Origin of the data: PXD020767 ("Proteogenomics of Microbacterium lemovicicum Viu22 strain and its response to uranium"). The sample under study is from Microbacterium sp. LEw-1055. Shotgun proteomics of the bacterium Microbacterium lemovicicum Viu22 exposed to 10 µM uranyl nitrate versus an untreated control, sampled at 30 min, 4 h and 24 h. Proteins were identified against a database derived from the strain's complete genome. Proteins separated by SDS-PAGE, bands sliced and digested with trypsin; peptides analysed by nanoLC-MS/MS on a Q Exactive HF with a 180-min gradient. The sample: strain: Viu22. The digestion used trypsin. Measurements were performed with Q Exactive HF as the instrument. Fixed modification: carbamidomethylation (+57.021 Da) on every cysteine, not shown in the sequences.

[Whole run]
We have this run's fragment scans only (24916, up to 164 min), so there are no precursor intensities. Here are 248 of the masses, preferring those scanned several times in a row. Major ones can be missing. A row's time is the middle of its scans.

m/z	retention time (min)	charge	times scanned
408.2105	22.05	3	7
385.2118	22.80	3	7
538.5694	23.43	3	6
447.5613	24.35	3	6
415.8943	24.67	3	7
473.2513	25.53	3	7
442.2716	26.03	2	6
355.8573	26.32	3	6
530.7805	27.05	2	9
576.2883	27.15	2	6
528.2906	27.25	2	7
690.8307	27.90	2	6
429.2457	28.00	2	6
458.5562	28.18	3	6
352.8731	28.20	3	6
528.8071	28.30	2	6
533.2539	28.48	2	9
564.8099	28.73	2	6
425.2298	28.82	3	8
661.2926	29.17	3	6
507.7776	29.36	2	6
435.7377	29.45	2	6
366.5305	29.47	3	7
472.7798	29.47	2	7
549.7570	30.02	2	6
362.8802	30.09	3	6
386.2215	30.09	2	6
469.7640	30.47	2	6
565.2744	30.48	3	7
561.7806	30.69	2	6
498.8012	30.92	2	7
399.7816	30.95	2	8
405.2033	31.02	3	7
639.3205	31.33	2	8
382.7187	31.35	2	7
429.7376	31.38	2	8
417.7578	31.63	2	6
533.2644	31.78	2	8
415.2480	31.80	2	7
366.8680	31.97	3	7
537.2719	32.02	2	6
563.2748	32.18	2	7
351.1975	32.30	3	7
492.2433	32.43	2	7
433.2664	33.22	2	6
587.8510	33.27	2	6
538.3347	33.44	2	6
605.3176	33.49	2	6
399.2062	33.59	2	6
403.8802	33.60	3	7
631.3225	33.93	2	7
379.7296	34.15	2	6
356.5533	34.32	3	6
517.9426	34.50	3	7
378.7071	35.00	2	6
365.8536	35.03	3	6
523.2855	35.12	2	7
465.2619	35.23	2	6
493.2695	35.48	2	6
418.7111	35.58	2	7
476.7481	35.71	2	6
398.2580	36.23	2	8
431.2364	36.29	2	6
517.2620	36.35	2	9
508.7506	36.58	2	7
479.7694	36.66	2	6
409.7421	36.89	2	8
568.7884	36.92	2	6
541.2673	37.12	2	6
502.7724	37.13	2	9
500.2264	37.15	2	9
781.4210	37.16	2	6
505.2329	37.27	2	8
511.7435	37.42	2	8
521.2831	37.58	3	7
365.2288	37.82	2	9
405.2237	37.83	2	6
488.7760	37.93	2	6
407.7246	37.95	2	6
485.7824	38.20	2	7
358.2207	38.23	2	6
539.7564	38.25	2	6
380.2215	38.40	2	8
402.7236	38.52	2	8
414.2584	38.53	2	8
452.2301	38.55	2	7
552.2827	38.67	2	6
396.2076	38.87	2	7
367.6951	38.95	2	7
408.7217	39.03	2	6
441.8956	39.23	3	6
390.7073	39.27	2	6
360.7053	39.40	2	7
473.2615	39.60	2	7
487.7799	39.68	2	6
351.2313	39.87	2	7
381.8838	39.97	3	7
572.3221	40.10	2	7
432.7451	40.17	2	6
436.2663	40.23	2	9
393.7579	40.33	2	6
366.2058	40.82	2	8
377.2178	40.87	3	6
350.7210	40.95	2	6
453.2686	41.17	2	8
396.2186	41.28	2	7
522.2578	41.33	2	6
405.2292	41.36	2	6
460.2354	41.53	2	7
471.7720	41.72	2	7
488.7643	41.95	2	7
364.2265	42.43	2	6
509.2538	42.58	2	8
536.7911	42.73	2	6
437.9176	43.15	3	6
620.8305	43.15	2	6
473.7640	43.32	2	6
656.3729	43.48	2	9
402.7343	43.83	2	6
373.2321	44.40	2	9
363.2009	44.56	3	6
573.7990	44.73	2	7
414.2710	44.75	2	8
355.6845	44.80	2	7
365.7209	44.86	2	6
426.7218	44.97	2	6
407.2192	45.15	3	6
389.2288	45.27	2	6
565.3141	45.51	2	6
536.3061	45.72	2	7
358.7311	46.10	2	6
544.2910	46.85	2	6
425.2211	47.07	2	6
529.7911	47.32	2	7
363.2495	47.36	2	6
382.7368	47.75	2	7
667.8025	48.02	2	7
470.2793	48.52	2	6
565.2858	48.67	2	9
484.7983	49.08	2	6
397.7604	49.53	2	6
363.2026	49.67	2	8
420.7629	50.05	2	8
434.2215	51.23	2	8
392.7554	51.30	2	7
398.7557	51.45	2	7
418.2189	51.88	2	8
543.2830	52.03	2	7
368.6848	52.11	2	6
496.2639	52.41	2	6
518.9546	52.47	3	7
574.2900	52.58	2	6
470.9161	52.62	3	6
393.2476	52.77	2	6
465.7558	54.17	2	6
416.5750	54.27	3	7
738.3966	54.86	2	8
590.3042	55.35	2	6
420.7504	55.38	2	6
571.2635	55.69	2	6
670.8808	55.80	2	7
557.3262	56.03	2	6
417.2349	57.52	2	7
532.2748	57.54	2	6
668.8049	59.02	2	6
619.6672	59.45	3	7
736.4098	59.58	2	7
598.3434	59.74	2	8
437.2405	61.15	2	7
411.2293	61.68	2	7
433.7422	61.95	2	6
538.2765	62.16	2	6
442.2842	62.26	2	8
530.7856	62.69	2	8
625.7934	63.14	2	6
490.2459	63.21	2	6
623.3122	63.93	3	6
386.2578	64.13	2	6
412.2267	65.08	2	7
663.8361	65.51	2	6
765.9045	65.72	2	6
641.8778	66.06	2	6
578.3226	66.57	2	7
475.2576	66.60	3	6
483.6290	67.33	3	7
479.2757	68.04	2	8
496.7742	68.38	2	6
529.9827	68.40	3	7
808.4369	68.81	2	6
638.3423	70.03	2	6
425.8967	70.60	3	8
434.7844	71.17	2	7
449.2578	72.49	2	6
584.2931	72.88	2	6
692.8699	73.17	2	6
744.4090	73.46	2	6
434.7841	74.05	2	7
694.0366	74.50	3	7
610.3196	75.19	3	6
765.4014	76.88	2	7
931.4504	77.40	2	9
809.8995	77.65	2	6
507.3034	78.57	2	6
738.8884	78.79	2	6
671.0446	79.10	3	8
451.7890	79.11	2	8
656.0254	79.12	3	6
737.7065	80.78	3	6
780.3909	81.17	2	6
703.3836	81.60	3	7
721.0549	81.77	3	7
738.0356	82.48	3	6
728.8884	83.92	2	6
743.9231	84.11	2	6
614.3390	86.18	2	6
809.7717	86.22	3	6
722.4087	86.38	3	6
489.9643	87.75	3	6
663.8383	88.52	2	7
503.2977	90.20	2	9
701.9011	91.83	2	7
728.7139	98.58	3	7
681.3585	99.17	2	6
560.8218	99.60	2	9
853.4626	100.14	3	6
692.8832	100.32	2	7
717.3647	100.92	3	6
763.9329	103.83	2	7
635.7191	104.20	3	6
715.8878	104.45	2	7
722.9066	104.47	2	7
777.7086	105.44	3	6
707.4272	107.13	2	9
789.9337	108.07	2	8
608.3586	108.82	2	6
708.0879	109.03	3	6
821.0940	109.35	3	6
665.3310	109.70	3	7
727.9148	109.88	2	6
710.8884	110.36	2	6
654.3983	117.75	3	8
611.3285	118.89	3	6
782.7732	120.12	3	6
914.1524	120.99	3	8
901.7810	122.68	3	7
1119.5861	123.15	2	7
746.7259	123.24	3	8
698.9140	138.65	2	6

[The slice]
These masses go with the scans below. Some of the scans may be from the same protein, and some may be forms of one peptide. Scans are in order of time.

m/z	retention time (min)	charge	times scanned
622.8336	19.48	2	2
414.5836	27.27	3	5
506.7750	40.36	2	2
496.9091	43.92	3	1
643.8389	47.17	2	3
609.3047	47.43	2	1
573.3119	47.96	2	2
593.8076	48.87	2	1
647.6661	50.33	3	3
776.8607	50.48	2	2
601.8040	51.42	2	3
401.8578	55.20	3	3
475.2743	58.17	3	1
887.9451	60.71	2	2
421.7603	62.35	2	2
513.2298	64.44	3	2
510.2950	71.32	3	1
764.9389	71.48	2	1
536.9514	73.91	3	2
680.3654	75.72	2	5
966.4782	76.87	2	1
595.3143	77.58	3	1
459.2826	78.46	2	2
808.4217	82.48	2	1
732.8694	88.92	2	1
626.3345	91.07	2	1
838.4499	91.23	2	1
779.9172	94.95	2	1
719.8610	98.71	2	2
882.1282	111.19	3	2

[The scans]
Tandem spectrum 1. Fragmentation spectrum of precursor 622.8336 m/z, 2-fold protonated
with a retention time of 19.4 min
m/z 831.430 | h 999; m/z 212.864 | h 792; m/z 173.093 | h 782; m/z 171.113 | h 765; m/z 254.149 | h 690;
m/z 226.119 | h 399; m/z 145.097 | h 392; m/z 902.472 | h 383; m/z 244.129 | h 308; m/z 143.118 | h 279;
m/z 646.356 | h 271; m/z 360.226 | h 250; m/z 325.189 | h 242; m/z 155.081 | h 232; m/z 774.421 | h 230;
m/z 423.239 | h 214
Peak assignments: 143.12 is a2, 145.10 is int(AT-CO), 155.08 is int(AT-H2O), 171.11 is b2, 173.09 is int(AT), 226.12 is int(ATA-H2O), 244.13 is int(ATA), 254.15 is b3-H2O, 325.19 is b4-H2O, 360.23 is y4, 646.36 is y8, 774.42 is y10, 831.43 is y11, 902.47 is y12
Best match: VATAAGGAASGAAAAK
Confidence in the match: 0.90
Competing matches: n/a

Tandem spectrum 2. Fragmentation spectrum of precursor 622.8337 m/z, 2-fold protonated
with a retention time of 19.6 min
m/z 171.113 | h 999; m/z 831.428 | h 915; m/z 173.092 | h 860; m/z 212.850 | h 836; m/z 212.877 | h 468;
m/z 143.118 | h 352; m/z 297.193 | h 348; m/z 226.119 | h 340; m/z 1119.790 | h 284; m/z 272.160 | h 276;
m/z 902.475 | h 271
Same precursor as scan 1 and at about the same time. Shared peaks include that scan's b2, y11 and y12.
Peak assignments: 143.12 is a2, 171.11 is b2, 173.09 is int(AT), 272.16 is b3, 831.43 is y11, 902.48 is y12
Best match: VATAAGGAASGAAAAK
Confidence in the match: 0.90
Competing matches: n/a

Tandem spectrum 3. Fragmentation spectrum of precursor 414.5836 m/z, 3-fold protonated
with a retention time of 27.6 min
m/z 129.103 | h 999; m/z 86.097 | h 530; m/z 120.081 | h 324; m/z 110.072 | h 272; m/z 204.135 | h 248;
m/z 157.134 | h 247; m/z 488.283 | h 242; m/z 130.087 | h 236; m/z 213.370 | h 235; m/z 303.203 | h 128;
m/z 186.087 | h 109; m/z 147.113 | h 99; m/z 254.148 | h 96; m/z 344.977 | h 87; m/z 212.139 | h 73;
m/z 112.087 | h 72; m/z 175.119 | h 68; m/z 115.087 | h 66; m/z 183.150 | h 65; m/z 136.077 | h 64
Peak assignments: 120.08 is F immonium, 129.10 is b2²⁺, 130.09 is y1-NH3, 147.11 is y1, 186.09 is int(GQ), 204.14 is y2, 303.20 is y3, 488.28 is y5
Best match: KKPPFGVGQVGK
Confidence in the match: 0.90
Competing matches: n/a

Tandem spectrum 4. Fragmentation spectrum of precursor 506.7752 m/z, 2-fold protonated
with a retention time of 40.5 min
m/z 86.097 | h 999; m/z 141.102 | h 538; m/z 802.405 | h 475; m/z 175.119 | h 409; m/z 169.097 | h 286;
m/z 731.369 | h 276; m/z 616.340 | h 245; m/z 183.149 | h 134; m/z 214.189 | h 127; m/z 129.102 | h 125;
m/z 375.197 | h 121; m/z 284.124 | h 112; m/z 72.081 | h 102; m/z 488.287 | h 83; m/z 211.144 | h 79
Peak assignments: 86.10 is L/I immonium, 175.12 is y1, 183.15 is a2, 211.14 is b2, 375.20 is y3, 488.29 is y4, 616.34 is y6, 731.37 is y7, 802.41 is y8
Best match: PLADAGIEAR
Confidence in the match: 0.85
Competing matches: LPADQLAER, 0.05
Different peptides fit this precursor.

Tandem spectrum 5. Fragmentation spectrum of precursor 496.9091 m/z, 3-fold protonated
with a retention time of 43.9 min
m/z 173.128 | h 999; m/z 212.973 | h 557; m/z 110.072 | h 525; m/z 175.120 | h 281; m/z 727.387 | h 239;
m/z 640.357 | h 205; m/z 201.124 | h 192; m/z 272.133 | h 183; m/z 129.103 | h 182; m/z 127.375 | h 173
Peak assignments: 110.07 is H immonium, 173.13 is a2, 175.12 is y1, 201.12 is b2, 640.36 is y6, 727.39 is y7
Best match: VTVEDSMSAVHASR
Confidence in the match: 0.90
Competing matches: n/a

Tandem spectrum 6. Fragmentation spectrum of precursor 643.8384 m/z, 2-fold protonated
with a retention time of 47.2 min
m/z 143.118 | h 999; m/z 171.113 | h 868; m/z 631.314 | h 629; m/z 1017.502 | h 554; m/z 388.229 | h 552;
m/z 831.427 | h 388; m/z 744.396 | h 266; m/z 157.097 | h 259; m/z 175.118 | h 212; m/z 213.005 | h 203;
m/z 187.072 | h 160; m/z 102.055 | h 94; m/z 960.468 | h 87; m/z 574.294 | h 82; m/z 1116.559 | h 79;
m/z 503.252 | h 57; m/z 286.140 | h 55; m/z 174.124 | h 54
Peak assignments: 102.06 is E immonium, 143.12 is a2, 157.10 is int(VG), 171.11 is b2, 175.12 is y1, 187.07 is int(GE), 286.14 is int(VGE), 388.23 is y4, 503.25 is y5, 574.29 is y6, 631.31 is y7, 744.40 is y8, 831.43 is y9, 960.47 is y10, 1017.50 is y11, 1116.56 is y12
Best match: AVVGESLGADAAAR
Confidence in the match: 0.99
Competing matches: n/a

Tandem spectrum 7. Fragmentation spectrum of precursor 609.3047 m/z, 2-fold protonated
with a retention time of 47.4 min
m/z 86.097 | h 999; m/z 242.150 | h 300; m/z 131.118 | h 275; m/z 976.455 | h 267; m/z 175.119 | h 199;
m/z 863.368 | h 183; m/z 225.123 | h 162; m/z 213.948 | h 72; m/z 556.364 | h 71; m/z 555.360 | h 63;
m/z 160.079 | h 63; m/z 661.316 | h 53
Peak assignments: 86.10 is L/I immonium, 175.12 is y1, 225.12 is b2-NH3, 242.15 is b2, 661.32 is y5, 863.37 is y7, 976.46 is y8
Best match: IQLSDEEVER
Confidence in the match: 0.90
Competing matches: n/a

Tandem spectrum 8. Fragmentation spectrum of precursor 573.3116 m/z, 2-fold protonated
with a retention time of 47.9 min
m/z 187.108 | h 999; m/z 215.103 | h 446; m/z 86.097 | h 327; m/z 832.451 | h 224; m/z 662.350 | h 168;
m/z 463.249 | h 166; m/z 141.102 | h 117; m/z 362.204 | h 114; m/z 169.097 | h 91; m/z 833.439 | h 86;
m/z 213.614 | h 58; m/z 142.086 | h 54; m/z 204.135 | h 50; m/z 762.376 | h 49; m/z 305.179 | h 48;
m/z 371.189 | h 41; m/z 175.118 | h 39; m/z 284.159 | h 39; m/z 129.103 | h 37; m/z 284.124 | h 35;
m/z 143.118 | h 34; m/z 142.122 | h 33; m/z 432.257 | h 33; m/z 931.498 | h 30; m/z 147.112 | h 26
Peak assignments: 86.10 is L/I immonium, 129.10 is y1-H2O, 147.11 is y1, 187.11 is a2, 204.14 is y2, 215.10 is b2, 305.18 is y3, 362.20 is y4, 371.19 is b4, 463.25 is y5, 662.35 is y7, 832.45 is y9
Best match: DVVGLAQTGTGK
Confidence in the match: 0.99
Competing matches: n/a
Source protein: ATP-dependent RNA helicase DeaD (deaD, A0A4Y3QRU7, Microbacterium testaceum)

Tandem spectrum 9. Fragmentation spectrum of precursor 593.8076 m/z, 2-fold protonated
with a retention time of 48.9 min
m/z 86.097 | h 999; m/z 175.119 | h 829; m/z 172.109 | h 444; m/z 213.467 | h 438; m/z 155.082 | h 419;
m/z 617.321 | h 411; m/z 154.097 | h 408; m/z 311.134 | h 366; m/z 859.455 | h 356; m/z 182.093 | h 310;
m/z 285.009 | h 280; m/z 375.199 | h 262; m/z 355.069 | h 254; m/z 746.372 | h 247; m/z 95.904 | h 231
Peak assignments: 86.10 is L/I immonium, 172.11 is a2, 175.12 is y1, 182.09 is b2-H2O, 311.13 is b4-NH3, 375.20 is y3, 617.32 is y5, 746.37 is y6, 859.46 is y7
Best match: QAGALELEAER
Confidence in the match: 0.99
Competing matches: n/a

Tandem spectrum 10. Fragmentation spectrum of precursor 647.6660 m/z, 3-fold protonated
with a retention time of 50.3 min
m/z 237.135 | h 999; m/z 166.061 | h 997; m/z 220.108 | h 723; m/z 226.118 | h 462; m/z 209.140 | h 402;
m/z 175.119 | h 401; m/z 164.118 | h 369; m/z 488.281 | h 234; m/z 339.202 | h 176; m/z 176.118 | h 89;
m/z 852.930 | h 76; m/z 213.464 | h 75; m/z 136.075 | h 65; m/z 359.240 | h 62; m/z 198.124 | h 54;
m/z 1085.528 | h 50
Peak assignments: 136.08 is Y immonium, 175.12 is y1, 198.12 is int(PQ-CO), 209.14 is a2, 226.12 is int(PQ), 237.14 is b2, 339.20 is int(PQL), 359.24 is y3, 488.28 is y4, 852.93 is y14²⁺, 1085.53 is y9-NH3
Best match: VHPQLTYVEDRDEALR
Confidence in the match: 0.90
Competing matches: n/a

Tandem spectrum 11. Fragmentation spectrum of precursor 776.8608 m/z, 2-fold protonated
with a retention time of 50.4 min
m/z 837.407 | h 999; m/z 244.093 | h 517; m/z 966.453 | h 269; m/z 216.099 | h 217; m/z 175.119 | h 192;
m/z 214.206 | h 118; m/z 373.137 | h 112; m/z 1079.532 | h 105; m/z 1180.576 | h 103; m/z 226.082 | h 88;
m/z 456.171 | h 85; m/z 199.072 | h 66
Peak assignments: 175.12 is y1, 216.10 is a2, 226.08 is b2-H2O, 244.09 is b2, 373.14 is b3, 456.17 is b4-H2O, 837.41 is y7, 966.45 is y8, 1079.53 is y9, 1180.58 is y10
Best match: NEETLEPTTYAER
Confidence in the match: 0.99
Competing matches: n/a

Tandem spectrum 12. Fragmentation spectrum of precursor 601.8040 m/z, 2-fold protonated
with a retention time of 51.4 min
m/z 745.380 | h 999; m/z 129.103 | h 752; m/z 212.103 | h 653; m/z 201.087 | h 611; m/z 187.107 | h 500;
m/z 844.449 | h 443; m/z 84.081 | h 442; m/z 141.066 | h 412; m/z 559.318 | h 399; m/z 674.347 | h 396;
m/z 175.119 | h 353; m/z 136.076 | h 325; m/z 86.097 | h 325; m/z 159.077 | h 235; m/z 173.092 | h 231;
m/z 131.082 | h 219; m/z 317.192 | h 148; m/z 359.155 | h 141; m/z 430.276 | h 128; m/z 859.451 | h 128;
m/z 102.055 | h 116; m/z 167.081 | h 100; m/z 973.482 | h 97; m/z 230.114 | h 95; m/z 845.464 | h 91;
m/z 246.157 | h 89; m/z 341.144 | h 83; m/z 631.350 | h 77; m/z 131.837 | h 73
Peak assignments: 86.10 is L/I immonium, 102.06 is E immonium, 131.08 is a2, 141.07 is b2-H2O, 159.08 is b2, 173.09 is int(TA), 175.12 is y1, 201.09 is int(AE), 212.10 is b3-H2O, 230.11 is b3, 246.16 is y2, 317.19 is y3, 341.14 is b4-H2O, 359.16 is b4, 430.28 is y4, 559.32 is y5, 674.35 is y6, 745.38 is y7, 844.45 is y8, 973.48 is y9
Best match: GTAEVADELAAR
Confidence in the match: 0.99
Competing matches: n/a

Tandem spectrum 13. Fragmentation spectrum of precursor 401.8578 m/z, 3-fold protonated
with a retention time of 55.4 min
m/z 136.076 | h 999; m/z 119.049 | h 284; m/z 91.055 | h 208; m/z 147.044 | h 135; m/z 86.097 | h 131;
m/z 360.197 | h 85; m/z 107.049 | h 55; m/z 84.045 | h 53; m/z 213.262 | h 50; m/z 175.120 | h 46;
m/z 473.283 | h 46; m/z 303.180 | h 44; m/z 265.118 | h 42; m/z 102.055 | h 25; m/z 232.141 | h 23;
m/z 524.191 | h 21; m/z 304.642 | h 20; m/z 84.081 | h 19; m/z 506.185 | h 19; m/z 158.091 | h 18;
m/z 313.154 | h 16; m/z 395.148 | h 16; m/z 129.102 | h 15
Peak assignments: 86.10 is L/I immonium, 158.09 is y1-NH3, 175.12 is y1, 232.14 is y2, 360.20 is y4
Best match: M(ox)SFPHLDAGGR
Confidence in the match: 0.90
Competing matches: n/a
Source protein: Cyclic pyranopterin monophosphate synthase MoaC (moaC, A0ACD4B7I1, Microbacterium maritypicum)

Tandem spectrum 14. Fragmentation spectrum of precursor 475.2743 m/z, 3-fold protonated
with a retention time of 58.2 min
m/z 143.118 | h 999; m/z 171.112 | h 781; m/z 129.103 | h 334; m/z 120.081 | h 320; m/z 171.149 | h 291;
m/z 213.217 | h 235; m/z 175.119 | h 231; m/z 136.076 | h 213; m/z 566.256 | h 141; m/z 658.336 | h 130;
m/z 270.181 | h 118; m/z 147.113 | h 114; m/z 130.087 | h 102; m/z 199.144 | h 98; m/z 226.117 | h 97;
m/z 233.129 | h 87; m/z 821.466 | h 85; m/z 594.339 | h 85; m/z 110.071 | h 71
Peak assignments: 110.07 is H immonium, 129.10 is y1-H2O, 130.09 is y1-NH3, 143.12 is a2, 147.11 is y1, 171.11 is b2, 171.15 is int(VV-CO), 199.14 is int(VV), 270.18 is b3, 594.34 is y6-CH4SO, 658.34 is y6, 821.47 is y9-CH4SO
Best match: VAVVGLGGLGHM(ox)AVK
Confidence in the match: 0.90
Competing matches: n/a
Source protein: alcohol dehydrogenase (NADP(+)) (MTE01_27820, A0A4Y3QQ24, Microbacterium testaceum)

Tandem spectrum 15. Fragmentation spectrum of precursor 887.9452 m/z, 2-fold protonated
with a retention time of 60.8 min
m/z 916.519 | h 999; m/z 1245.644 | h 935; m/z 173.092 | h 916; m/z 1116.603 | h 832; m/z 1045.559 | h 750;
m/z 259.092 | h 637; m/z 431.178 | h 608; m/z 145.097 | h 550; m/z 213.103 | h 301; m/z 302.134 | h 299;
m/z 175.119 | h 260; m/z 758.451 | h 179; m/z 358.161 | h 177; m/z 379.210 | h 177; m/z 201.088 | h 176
Peak assignments: 145.10 is a2, 173.09 is b2, 175.12 is y1, 201.09 is int(AE), 259.09 is int(EE), 302.13 is b3, 358.16 is int(EEV), 431.18 is b4, 758.45 is y8, 916.52 is y10, 1045.56 is y11, 1116.60 is y12, 1245.64 is y13
Best match: TAEEVEAEGTTGALVAAR
Confidence in the match: 0.99
Competing matches: n/a
Source protein: Glucose-6-phosphate isomerase (pgi, A0A147F198, Microbacterium testaceum)

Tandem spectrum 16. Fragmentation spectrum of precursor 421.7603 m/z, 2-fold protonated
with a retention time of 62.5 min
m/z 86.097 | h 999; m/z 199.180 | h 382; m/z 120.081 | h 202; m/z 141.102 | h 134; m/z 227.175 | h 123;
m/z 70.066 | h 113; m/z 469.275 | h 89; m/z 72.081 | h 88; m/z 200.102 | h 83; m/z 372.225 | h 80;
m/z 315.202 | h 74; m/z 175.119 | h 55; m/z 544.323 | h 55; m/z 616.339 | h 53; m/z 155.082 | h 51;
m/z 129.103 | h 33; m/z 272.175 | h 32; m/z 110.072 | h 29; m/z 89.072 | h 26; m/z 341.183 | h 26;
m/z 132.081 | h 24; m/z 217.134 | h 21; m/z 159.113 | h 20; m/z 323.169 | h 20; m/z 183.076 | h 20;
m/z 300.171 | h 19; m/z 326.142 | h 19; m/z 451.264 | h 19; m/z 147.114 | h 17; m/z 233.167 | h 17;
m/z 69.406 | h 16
Peak assignments: 70.07 is P immonium, 86.10 is L/I immonium, 120.08 is F immonium, 129.10 is y1-H2O, 147.11 is y1, 155.08 is int(PG), 199.18 is a2, 227.18 is b2, 315.20 is y3, 323.17 is int(PGPA), 372.23 is y4, 469.28 is y5, 616.34 is y6
Best match: LLFPGPAK
Confidence in the match: 0.99
Competing matches: n/a

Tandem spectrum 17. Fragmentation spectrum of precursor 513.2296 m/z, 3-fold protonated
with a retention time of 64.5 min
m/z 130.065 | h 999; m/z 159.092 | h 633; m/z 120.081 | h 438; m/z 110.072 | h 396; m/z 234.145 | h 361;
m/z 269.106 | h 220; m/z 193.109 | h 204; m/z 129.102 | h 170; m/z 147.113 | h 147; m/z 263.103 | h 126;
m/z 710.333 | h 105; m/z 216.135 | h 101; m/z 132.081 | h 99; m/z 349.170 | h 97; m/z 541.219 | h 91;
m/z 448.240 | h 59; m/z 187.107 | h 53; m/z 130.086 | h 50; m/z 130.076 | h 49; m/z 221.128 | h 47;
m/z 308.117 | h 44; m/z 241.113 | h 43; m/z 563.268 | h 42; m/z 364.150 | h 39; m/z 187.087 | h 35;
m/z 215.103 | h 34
Peak assignments: 110.07 is H immonium, 120.08 is F immonium, 129.10 is y1-H2O, 130.09 is y1-NH3, 147.11 is y1, 159.09 is W immonium, 187.11 is int(DV-CO), 215.10 is int(DV), 216.14 is y2-H2O, 234.15 is y2, 241.11 is a2, 263.10 is int(FD), 269.11 is b2, 308.12 is b3-H2O, 349.17 is y3, 364.15 is b6²⁺, 448.24 is y4, 541.22 is b5, 563.27 is y5, 710.33 is y6
Best match: HMGTNWTFDVDSK
Confidence in the match: 0.99
Competing matches: n/a

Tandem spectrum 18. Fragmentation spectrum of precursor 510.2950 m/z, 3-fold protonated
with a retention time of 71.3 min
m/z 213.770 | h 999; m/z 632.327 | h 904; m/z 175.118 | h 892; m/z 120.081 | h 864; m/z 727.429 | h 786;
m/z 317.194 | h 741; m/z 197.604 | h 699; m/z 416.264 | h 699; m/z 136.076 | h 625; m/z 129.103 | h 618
Peak assignments: 175.12 is y1, 317.19 is y3, 416.26 is y4, 632.33 is y6, 727.43 is b7
Best match: SGKLDILVATDVAAR
Confidence in the match: 0.90
Competing matches: n/a
Source protein: ATP-dependent RNA helicase DeaD (deaD, A0A4Y3QRU7, Microbacterium testaceum)

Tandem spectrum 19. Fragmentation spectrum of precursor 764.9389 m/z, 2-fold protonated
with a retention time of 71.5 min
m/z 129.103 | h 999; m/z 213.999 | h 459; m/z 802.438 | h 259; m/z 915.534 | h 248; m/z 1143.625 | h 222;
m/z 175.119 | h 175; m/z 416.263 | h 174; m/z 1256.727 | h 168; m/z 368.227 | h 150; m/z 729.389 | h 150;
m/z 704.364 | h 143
Peak assignments: 175.12 is y1, 368.23 is b4-H2O, 416.26 is y4, 802.44 is y8, 915.53 is y9, 1143.63 is y11, 1256.73 is y12
Best match: SGKLDILVATDVAAR
Confidence in the match: 0.90
Competing matches: n/a
Source protein: ATP-dependent RNA helicase DeaD (deaD, A0A4Y3QRU7, Microbacterium testaceum)

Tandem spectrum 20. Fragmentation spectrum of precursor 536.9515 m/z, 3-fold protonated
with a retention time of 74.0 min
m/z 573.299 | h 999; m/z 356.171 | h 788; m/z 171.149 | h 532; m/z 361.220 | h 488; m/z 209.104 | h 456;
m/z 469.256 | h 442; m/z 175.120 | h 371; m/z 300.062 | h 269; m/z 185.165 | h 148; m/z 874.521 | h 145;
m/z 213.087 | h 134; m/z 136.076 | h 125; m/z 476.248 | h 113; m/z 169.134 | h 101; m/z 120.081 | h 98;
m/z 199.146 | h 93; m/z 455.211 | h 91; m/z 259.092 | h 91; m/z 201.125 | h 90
Peak assignments: 120.08 is F immonium, 175.12 is y1, 209.10 is b2, 213.09 is int(PD), 259.09 is int(EE), 356.17 is b3, 361.22 is y3, 455.21 is int(PVEE), 469.26 is b4, 476.25 is y4, 573.30 is y5
Best match: AHFIPVEELPDSVR
Confidence in the match: 0.99
Competing matches: n/a

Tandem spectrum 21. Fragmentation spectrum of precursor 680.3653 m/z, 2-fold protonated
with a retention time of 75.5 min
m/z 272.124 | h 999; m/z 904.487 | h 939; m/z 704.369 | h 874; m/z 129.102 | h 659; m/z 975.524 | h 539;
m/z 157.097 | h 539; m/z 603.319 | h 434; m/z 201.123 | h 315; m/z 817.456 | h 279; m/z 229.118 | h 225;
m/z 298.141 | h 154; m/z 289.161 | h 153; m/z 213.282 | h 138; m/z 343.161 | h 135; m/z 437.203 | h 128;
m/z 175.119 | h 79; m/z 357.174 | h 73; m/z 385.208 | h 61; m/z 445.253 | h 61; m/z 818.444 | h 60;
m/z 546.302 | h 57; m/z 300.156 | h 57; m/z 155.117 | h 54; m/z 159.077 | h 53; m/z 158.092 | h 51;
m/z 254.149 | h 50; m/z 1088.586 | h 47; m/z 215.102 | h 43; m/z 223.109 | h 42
Peak assignments: 129.10 is a2, 157.10 is b2, 158.09 is y1-NH3, 159.08 is int(AS), 175.12 is y1, 201.12 is int(SI), 215.10 is int(VD), 229.12 is int(DL), 272.12 is b3, 289.16 is y3, 300.16 is int(DLA), 385.21 is b4, 445.25 is y5, 546.30 is y6, 603.32 is y7, 704.37 is y8, 817.46 is y9, 904.49 is y10, 975.52 is y11
Best match: GVDLASITGTGVGGR
Confidence in the match: 0.99
Competing matches: n/a

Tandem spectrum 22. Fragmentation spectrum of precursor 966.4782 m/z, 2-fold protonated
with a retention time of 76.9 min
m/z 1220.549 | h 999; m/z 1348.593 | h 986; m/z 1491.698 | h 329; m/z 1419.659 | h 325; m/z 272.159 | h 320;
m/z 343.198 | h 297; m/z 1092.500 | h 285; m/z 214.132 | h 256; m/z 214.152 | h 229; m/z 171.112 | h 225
Peak assignments: 171.11 is b2, 272.16 is b3, 343.20 is int(TGLA), 1092.50 is y10, 1220.55 is y12, 1348.59 is y14, 1419.66 is y15
Best match: AVTGLAAGAGADADDVAMVTR
Confidence in the match: 0.90
Competing matches: n/a

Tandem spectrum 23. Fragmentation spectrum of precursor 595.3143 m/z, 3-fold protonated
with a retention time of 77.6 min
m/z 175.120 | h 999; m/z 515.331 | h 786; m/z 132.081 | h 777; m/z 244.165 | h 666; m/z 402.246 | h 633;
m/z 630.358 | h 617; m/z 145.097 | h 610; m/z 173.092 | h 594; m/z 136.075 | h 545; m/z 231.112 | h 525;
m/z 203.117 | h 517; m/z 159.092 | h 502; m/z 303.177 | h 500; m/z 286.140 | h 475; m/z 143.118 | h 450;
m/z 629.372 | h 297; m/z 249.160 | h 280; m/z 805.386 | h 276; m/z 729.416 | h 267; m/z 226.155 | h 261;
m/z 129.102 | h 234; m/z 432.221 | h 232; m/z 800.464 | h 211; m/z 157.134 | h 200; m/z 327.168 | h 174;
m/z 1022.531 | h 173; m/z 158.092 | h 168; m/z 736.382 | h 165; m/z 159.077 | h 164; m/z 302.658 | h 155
Peak assignments: none
Best match: unidentified

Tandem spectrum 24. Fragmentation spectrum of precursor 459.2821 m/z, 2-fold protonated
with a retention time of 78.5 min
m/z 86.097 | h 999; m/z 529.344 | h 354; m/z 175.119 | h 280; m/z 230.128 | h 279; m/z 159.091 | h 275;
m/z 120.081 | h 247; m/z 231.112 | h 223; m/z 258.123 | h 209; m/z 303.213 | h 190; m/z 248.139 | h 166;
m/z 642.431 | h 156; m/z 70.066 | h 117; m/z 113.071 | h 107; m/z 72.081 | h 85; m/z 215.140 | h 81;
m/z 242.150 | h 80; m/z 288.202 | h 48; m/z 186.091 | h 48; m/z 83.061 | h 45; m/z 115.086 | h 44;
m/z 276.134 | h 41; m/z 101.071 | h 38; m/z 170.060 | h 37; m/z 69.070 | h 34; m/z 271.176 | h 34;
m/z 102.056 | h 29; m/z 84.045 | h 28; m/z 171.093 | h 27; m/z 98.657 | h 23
Peak assignments: 84.05 is Q-NH3 immonium, 86.10 is L/I immonium, 101.07 is a1, 120.08 is F immonium, 175.12 is y1, 242.15 is int(IAG), 248.14 is a2, 258.12 is b2-H2O, 271.18 is y2-NH3, 276.13 is b2, 288.20 is y2, 529.34 is y5, 642.43 is y6
Best match: QFIAGLLR
Confidence in the match: 0.99
Competing matches: n/a

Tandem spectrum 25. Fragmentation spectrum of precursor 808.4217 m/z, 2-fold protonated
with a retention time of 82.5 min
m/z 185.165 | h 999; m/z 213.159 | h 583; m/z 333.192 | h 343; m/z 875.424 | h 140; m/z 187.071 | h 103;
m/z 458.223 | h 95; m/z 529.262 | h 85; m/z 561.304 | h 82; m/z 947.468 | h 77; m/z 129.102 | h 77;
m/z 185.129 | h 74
Peak assignments: 129.10 is y1-H2O, 185.13 is int(LA), 185.17 is a2, 187.07 is int(GE), 213.16 is b2, 333.19 is y2, 561.30 is y4, 875.42 is y7
Best match: IVASGELAAQDLDWK
Confidence in the match: 0.90
Competing matches: n/a

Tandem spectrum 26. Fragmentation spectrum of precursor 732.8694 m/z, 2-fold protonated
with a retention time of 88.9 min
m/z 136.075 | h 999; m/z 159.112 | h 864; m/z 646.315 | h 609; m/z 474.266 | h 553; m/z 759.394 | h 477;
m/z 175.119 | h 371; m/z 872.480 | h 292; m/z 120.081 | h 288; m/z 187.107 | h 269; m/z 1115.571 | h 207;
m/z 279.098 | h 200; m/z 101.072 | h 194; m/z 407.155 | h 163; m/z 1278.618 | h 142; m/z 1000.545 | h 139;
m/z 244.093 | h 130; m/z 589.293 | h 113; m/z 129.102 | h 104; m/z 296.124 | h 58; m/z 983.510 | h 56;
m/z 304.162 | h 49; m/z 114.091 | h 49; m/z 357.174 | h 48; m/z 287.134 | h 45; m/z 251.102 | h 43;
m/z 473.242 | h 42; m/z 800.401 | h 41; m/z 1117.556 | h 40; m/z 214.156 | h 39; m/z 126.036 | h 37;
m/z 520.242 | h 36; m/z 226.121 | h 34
Peak assignments: 101.07 is Q immonium, 136.08 is Y immonium, 159.11 is a2, 175.12 is y1, 187.11 is b2, 244.09 is int(DQ), 251.10 is int(YD-CO), 279.10 is int(YD), 287.13 is y2-NH3, 304.16 is y2, 357.17 is int(DQL), 407.16 is int(YDQ), 474.27 is y4, 520.24 is int(YDQL), 589.29 is y5, 646.32 is y6, 759.39 is y7, 872.48 is y8, 983.51 is y9-NH3, 1000.55 is y9, 1115.57 is y10, 1278.62 is y11
Best match: SVYDQLLGDGIER
Confidence in the match: 0.99
Competing matches: n/a

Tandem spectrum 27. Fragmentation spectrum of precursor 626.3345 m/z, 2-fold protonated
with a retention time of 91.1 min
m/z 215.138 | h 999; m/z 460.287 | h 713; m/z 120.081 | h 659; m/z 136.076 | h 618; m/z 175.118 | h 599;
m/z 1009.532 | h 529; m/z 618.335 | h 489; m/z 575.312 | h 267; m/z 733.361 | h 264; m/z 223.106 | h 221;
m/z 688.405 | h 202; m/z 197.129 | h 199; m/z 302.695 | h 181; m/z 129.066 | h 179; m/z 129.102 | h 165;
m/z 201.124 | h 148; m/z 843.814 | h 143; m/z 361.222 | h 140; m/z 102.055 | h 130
Peak assignments: 102.06 is a1, 120.08 is F immonium, 175.12 is y1, 201.12 is int(LS), 215.14 is a2, 361.22 is y3, 460.29 is y4, 575.31 is y5, 688.41 is y6, 1009.53 is y9
Best match: ELSSFLDVSVR
Confidence in the match: 0.99
Competing matches: n/a

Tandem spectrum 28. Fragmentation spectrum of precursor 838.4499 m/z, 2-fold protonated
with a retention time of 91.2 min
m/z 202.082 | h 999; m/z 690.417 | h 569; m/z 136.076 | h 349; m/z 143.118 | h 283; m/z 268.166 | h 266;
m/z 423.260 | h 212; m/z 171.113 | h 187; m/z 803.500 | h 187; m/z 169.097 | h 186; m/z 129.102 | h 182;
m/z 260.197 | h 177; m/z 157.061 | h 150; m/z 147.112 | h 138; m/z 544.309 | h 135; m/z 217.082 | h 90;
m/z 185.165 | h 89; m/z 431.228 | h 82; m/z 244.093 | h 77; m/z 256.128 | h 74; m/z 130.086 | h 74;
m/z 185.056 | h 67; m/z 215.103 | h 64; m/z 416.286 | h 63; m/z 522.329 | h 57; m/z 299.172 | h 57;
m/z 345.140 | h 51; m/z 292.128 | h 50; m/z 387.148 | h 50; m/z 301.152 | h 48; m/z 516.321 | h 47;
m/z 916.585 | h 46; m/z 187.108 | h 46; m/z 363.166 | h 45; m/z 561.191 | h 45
Peak assignments: 129.10 is y1-H2O, 130.09 is y1-NH3, 136.08 is Y immonium, 143.12 is int(AV-CO), 147.11 is y1, 169.10 is int(PA), 171.11 is int(AV), 185.06 is b2-NH3, 187.11 is int(VD-CO), 202.08 is b2, 215.10 is int(VD), 217.08 is int(DT), 244.09 is int(DQ), 260.20 is y2, 268.17 is int(PAV), 301.15 is b3, 345.14 is int(TDQ), 423.26 is y3, 431.23 is int(PAVY), 522.33 is y4, 544.31 is int(PAVYL), 690.42 is y6, 803.50 is y7, 916.59 is y8
Best match: SNVDTDQIIPAVYLK
Confidence in the match: 0.99
Competing matches: n/a

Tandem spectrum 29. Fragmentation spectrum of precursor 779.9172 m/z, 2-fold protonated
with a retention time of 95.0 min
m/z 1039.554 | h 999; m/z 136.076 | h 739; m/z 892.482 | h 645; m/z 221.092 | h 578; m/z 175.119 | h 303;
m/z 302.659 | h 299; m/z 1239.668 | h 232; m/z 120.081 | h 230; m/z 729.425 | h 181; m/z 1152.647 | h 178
Peak assignments: 120.08 is F immonium, 136.08 is Y immonium, 175.12 is y1, 221.09 is b2, 729.43 is y7, 892.48 is y8, 1039.55 is y9, 1152.65 is y10, 1239.67 is y11
Best match: YGVSIFYTAPTAIR
Confidence in the match: 0.99
Competing matches: n/a

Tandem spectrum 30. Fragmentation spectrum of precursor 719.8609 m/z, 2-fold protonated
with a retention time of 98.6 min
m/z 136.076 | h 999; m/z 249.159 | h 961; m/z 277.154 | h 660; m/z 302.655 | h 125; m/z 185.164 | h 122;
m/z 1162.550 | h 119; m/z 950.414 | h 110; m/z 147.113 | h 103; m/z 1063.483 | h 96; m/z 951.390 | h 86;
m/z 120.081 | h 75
Peak assignments: 136.08 is Y immonium, 147.11 is y1, 249.16 is a2, 277.15 is b2, 950.41 is y8
Best match: YLVLDEADEMLK
Confidence in the match: 0.90
Competing matches: n/a
Source protein: ATP-dependent RNA helicase DeaD (deaD, A0A4Y3QRU7, Microbacterium testaceum)

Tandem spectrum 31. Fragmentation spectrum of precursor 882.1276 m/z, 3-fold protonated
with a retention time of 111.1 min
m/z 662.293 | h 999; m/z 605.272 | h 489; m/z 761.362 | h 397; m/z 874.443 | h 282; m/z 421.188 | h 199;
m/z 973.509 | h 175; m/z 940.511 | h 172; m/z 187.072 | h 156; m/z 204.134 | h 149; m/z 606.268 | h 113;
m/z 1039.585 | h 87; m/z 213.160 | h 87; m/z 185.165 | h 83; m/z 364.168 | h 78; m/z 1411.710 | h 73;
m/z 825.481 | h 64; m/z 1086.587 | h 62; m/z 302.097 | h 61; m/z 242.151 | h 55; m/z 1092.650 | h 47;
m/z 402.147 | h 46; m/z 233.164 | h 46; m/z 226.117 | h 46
Peak assignments: 185.17 is int(LV-CO), 187.07 is int(AD), 204.13 is y2, 213.16 is int(LV), 242.15 is b3, 302.10 is int(DGE), 364.17 is y3, 402.15 is int(PSGC), 421.19 is y4, 605.27 is y6, 662.29 is y7, 761.36 is y8, 825.48 is b8, 874.44 is y9, 940.51 is b9, 973.51 is y10, 1039.59 is b10, 1086.59 is y11, 1411.71 is b14
Best match: AAVDKLNLDVADGEFLVLVGPSGCGK
Confidence in the match: 0.99
Competing matches: n/a

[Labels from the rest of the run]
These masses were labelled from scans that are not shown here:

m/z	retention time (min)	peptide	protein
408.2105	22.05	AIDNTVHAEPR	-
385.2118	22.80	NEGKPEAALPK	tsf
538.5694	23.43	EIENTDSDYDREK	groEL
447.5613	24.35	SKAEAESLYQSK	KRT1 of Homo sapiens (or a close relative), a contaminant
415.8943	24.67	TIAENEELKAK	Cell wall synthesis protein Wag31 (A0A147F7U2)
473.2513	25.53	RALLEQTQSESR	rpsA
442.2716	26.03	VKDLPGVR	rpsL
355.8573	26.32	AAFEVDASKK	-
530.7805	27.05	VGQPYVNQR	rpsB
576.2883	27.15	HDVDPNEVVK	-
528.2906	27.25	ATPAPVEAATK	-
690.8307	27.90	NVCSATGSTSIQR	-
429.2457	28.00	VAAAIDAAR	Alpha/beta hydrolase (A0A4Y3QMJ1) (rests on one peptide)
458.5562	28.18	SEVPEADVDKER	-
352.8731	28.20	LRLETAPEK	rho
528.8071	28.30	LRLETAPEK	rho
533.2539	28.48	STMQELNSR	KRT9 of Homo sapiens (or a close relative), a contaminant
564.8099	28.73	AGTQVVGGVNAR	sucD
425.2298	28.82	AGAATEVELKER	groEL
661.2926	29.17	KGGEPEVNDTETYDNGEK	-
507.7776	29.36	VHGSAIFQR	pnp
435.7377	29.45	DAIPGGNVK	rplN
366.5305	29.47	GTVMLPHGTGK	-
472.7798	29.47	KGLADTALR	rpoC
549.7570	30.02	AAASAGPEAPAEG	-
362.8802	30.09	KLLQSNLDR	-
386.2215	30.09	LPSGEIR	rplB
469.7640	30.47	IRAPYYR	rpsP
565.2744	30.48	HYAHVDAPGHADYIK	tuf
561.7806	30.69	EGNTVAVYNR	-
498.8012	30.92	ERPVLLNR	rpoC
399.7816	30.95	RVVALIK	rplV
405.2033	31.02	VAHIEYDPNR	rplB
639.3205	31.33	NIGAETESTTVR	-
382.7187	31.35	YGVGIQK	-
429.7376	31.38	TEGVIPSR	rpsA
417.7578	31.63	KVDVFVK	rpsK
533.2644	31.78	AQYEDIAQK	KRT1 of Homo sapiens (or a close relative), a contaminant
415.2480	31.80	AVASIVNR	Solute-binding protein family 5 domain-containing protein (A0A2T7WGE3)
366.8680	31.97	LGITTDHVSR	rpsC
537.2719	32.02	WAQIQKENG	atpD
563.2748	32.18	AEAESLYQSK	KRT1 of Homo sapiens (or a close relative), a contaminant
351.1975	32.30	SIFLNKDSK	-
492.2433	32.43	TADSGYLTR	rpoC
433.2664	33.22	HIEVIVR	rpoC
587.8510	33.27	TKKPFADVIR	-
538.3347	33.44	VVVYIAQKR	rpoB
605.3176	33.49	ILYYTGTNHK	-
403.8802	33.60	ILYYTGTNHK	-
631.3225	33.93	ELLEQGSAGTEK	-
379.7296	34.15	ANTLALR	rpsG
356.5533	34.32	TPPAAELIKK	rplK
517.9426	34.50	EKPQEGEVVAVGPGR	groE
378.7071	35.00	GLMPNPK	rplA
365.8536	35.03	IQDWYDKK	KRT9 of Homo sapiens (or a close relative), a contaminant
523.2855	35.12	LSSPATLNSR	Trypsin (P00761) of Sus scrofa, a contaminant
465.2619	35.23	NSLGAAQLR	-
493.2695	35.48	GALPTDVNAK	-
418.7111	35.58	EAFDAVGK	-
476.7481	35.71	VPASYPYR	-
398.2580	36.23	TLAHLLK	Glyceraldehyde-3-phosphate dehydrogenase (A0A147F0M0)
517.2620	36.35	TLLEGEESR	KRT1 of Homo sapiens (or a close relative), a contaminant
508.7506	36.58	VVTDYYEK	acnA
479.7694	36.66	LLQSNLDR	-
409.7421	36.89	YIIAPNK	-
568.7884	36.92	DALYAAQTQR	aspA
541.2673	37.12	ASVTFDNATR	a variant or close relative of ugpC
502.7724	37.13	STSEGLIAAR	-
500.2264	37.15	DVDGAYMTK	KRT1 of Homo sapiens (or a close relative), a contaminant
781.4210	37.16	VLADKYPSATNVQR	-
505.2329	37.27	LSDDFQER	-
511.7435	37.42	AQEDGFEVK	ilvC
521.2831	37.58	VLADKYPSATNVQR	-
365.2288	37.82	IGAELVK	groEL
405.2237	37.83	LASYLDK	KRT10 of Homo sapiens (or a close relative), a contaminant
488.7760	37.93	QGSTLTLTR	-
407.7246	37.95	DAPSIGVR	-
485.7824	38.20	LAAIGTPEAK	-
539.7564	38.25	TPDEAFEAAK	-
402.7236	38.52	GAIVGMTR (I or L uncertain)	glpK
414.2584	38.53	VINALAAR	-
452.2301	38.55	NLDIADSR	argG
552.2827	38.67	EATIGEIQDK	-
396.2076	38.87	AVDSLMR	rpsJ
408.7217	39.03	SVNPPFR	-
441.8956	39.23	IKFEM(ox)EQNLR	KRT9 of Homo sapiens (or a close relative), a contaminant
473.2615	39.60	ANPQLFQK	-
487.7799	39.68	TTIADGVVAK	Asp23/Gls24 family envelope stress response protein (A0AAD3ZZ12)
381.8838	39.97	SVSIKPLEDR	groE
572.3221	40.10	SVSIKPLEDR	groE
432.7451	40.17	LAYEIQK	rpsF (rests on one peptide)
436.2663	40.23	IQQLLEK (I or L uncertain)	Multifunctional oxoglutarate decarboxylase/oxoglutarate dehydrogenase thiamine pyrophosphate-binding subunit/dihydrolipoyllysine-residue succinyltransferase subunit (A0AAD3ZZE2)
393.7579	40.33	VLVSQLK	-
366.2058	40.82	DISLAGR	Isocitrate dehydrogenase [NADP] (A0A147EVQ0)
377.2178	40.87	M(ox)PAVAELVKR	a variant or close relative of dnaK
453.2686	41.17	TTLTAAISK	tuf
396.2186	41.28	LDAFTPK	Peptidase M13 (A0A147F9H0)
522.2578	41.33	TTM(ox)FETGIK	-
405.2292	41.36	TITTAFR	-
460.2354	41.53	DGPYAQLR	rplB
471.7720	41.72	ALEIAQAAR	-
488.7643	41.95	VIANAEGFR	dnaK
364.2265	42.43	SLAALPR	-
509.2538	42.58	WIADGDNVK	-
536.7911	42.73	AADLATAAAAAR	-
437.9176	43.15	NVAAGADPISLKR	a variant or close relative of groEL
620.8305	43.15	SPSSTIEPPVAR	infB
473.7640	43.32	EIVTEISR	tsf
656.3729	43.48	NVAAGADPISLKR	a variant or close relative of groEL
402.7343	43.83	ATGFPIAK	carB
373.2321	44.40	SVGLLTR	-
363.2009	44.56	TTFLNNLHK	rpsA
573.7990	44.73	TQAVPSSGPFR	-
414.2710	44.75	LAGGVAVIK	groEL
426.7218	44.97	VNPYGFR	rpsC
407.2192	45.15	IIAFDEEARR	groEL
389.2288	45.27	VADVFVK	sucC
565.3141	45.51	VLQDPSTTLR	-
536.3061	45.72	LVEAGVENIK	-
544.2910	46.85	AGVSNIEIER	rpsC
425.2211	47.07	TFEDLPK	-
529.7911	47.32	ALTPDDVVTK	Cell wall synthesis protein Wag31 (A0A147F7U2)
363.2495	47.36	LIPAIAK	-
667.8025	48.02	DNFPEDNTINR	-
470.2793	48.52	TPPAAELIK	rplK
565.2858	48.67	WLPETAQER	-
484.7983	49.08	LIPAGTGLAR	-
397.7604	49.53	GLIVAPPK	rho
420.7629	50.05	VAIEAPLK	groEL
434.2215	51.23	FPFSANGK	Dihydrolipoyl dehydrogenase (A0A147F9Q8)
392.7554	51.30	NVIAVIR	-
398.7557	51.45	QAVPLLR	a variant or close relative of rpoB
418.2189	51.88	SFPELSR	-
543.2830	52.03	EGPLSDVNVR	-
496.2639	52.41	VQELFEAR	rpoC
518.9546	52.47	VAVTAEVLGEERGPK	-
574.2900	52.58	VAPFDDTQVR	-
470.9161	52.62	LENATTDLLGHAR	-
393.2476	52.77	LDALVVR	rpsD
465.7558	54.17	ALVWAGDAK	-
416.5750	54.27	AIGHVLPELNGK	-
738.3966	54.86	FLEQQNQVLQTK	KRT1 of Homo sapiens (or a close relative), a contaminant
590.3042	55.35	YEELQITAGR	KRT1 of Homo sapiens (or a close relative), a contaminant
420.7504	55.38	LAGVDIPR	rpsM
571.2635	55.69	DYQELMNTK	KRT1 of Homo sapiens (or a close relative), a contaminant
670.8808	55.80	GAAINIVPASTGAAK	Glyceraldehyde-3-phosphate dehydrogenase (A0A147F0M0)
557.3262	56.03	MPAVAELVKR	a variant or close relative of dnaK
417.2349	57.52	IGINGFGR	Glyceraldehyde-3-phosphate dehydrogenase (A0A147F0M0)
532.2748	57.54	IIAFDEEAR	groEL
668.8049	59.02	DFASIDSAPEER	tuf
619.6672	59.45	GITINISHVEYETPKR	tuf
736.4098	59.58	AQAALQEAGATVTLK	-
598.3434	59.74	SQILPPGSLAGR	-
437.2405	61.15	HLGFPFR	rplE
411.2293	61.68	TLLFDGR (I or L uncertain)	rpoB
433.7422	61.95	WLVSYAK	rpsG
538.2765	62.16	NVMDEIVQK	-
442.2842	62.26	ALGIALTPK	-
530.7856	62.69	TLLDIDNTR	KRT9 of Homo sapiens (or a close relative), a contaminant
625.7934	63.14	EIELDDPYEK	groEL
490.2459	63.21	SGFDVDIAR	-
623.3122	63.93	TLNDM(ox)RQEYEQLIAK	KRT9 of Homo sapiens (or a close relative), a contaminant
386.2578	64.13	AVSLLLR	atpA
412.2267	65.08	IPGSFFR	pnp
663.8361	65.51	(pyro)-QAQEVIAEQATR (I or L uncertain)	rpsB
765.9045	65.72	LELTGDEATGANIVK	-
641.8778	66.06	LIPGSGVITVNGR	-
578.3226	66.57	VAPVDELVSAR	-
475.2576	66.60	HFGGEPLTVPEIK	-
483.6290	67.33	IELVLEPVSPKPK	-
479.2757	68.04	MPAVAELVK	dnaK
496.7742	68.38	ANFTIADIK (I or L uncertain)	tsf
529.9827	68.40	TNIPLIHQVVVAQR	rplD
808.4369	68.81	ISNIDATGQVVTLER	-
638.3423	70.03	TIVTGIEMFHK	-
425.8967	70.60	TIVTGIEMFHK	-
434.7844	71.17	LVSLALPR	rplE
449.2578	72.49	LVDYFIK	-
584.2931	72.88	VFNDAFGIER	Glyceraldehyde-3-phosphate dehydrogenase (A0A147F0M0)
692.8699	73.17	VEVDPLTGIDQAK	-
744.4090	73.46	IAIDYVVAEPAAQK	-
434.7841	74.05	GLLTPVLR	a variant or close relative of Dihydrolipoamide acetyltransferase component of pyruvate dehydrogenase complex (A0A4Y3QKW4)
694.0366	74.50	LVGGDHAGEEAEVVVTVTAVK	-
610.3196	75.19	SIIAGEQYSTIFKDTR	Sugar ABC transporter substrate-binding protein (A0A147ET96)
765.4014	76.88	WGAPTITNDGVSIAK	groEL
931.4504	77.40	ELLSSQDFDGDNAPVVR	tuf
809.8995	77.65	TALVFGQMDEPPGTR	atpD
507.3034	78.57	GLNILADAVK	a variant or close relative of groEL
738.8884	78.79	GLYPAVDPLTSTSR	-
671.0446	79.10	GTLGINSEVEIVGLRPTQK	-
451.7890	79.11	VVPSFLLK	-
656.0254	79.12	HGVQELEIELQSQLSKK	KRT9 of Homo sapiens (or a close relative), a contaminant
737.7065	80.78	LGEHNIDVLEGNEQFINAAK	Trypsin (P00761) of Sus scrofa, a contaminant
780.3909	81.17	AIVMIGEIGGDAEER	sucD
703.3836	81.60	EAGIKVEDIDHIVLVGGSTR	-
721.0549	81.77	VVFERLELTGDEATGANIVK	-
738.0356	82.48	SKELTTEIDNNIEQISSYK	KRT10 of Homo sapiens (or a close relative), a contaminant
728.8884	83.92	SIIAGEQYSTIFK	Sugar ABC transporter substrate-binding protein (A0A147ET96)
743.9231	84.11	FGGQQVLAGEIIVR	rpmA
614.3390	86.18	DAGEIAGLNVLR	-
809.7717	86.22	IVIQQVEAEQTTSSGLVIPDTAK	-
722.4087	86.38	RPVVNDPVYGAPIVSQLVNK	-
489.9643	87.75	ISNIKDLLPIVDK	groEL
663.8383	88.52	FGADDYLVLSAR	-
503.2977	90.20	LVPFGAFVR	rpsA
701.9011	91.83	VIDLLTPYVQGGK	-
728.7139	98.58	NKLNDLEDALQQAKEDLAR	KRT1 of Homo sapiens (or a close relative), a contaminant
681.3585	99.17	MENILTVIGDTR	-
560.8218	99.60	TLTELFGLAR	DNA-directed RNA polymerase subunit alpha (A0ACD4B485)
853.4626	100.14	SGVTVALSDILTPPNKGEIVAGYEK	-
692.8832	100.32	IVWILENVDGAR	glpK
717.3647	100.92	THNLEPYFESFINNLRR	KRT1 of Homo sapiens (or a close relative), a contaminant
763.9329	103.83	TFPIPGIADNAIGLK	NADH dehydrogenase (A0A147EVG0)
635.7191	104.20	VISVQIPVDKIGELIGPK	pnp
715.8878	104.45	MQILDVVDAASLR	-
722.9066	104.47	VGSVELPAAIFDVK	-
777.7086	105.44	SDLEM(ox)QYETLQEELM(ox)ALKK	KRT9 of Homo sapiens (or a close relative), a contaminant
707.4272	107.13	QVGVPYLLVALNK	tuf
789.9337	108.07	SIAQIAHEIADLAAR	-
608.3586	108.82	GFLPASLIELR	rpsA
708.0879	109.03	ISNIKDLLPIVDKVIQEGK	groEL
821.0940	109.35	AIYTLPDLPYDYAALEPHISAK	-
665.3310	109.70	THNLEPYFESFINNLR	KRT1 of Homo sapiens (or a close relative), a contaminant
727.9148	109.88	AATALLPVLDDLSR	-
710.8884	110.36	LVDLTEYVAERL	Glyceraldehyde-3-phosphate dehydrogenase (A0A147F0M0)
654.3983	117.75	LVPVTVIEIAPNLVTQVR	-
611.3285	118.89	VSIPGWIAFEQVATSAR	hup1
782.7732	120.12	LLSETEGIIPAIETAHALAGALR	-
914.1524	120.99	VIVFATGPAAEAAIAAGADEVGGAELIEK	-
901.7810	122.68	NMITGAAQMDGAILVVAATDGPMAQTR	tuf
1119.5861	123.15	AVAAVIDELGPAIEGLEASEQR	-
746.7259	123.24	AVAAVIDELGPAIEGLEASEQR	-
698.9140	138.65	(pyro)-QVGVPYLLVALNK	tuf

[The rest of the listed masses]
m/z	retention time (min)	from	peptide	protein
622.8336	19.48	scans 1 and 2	VATAAGGAASGAAAAK	-
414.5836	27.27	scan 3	KKPPFGVGQVGK	-
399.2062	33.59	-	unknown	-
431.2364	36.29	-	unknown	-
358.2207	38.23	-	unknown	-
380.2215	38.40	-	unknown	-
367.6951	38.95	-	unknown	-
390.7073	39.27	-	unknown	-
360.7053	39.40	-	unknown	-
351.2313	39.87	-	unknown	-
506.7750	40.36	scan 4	PLADAGIEAR	-
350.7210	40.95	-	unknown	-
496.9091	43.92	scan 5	VTVEDSMSAVHASR	-
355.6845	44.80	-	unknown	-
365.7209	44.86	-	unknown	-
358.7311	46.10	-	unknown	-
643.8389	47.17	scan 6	AVVGESLGADAAAR	-
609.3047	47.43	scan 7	IQLSDEEVER	-
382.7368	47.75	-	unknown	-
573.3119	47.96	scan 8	DVVGLAQTGTGK	deaD
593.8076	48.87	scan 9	QAGALELEAER	-
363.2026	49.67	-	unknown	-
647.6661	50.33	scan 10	VHPQLTYVEDRDEALR	-
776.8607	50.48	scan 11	NEETLEPTTYAER	-
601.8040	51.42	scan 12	GTAEVADELAAR	-
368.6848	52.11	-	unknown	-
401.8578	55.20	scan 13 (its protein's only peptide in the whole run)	M(ox)SFPHLDAGGR	moaC (rests on one peptide)
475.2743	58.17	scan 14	VAVVGLGGLGHM(ox)AVK	alcohol dehydrogenase (NADP(+)) (A0A4Y3QQ24)
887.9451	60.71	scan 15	TAEEVEAEGTTGALVAAR	pgi
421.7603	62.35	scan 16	LLFPGPAK	-
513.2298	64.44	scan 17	HMGTNWTFDVDSK	-
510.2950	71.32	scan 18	SGKLDILVATDVAAR	deaD
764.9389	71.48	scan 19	SGKLDILVATDVAAR	deaD
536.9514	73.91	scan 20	AHFIPVEELPDSVR	-
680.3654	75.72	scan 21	GVDLASITGTGVGGR	-
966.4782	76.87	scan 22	AVTGLAAGAGADADDVAMVTR	-
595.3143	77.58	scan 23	unknown	-
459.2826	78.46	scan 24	QFIAGLLR	-
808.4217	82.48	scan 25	IVASGELAAQDLDWK	-
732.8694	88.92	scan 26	SVYDQLLGDGIER	-
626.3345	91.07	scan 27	ELSSFLDVSVR	-
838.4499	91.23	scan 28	SNVDTDQIIPAVYLK	-
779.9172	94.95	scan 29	YGVSIFYTAPTAIR	-
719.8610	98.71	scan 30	YLVLDEADEMLK	deaD
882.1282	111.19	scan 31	AAVDKLNLDVADGEFLVLVGPSGCGK	-

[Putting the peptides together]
- Scans 8, 18, 19 and 30: 3 peptides of ATP-dependent RNA helicase DeaD (deaD, A0A4Y3QRU7, Microbacterium testaceum). These scans cover residues 58-69, 165-176 and 306-320 of its 582 residues.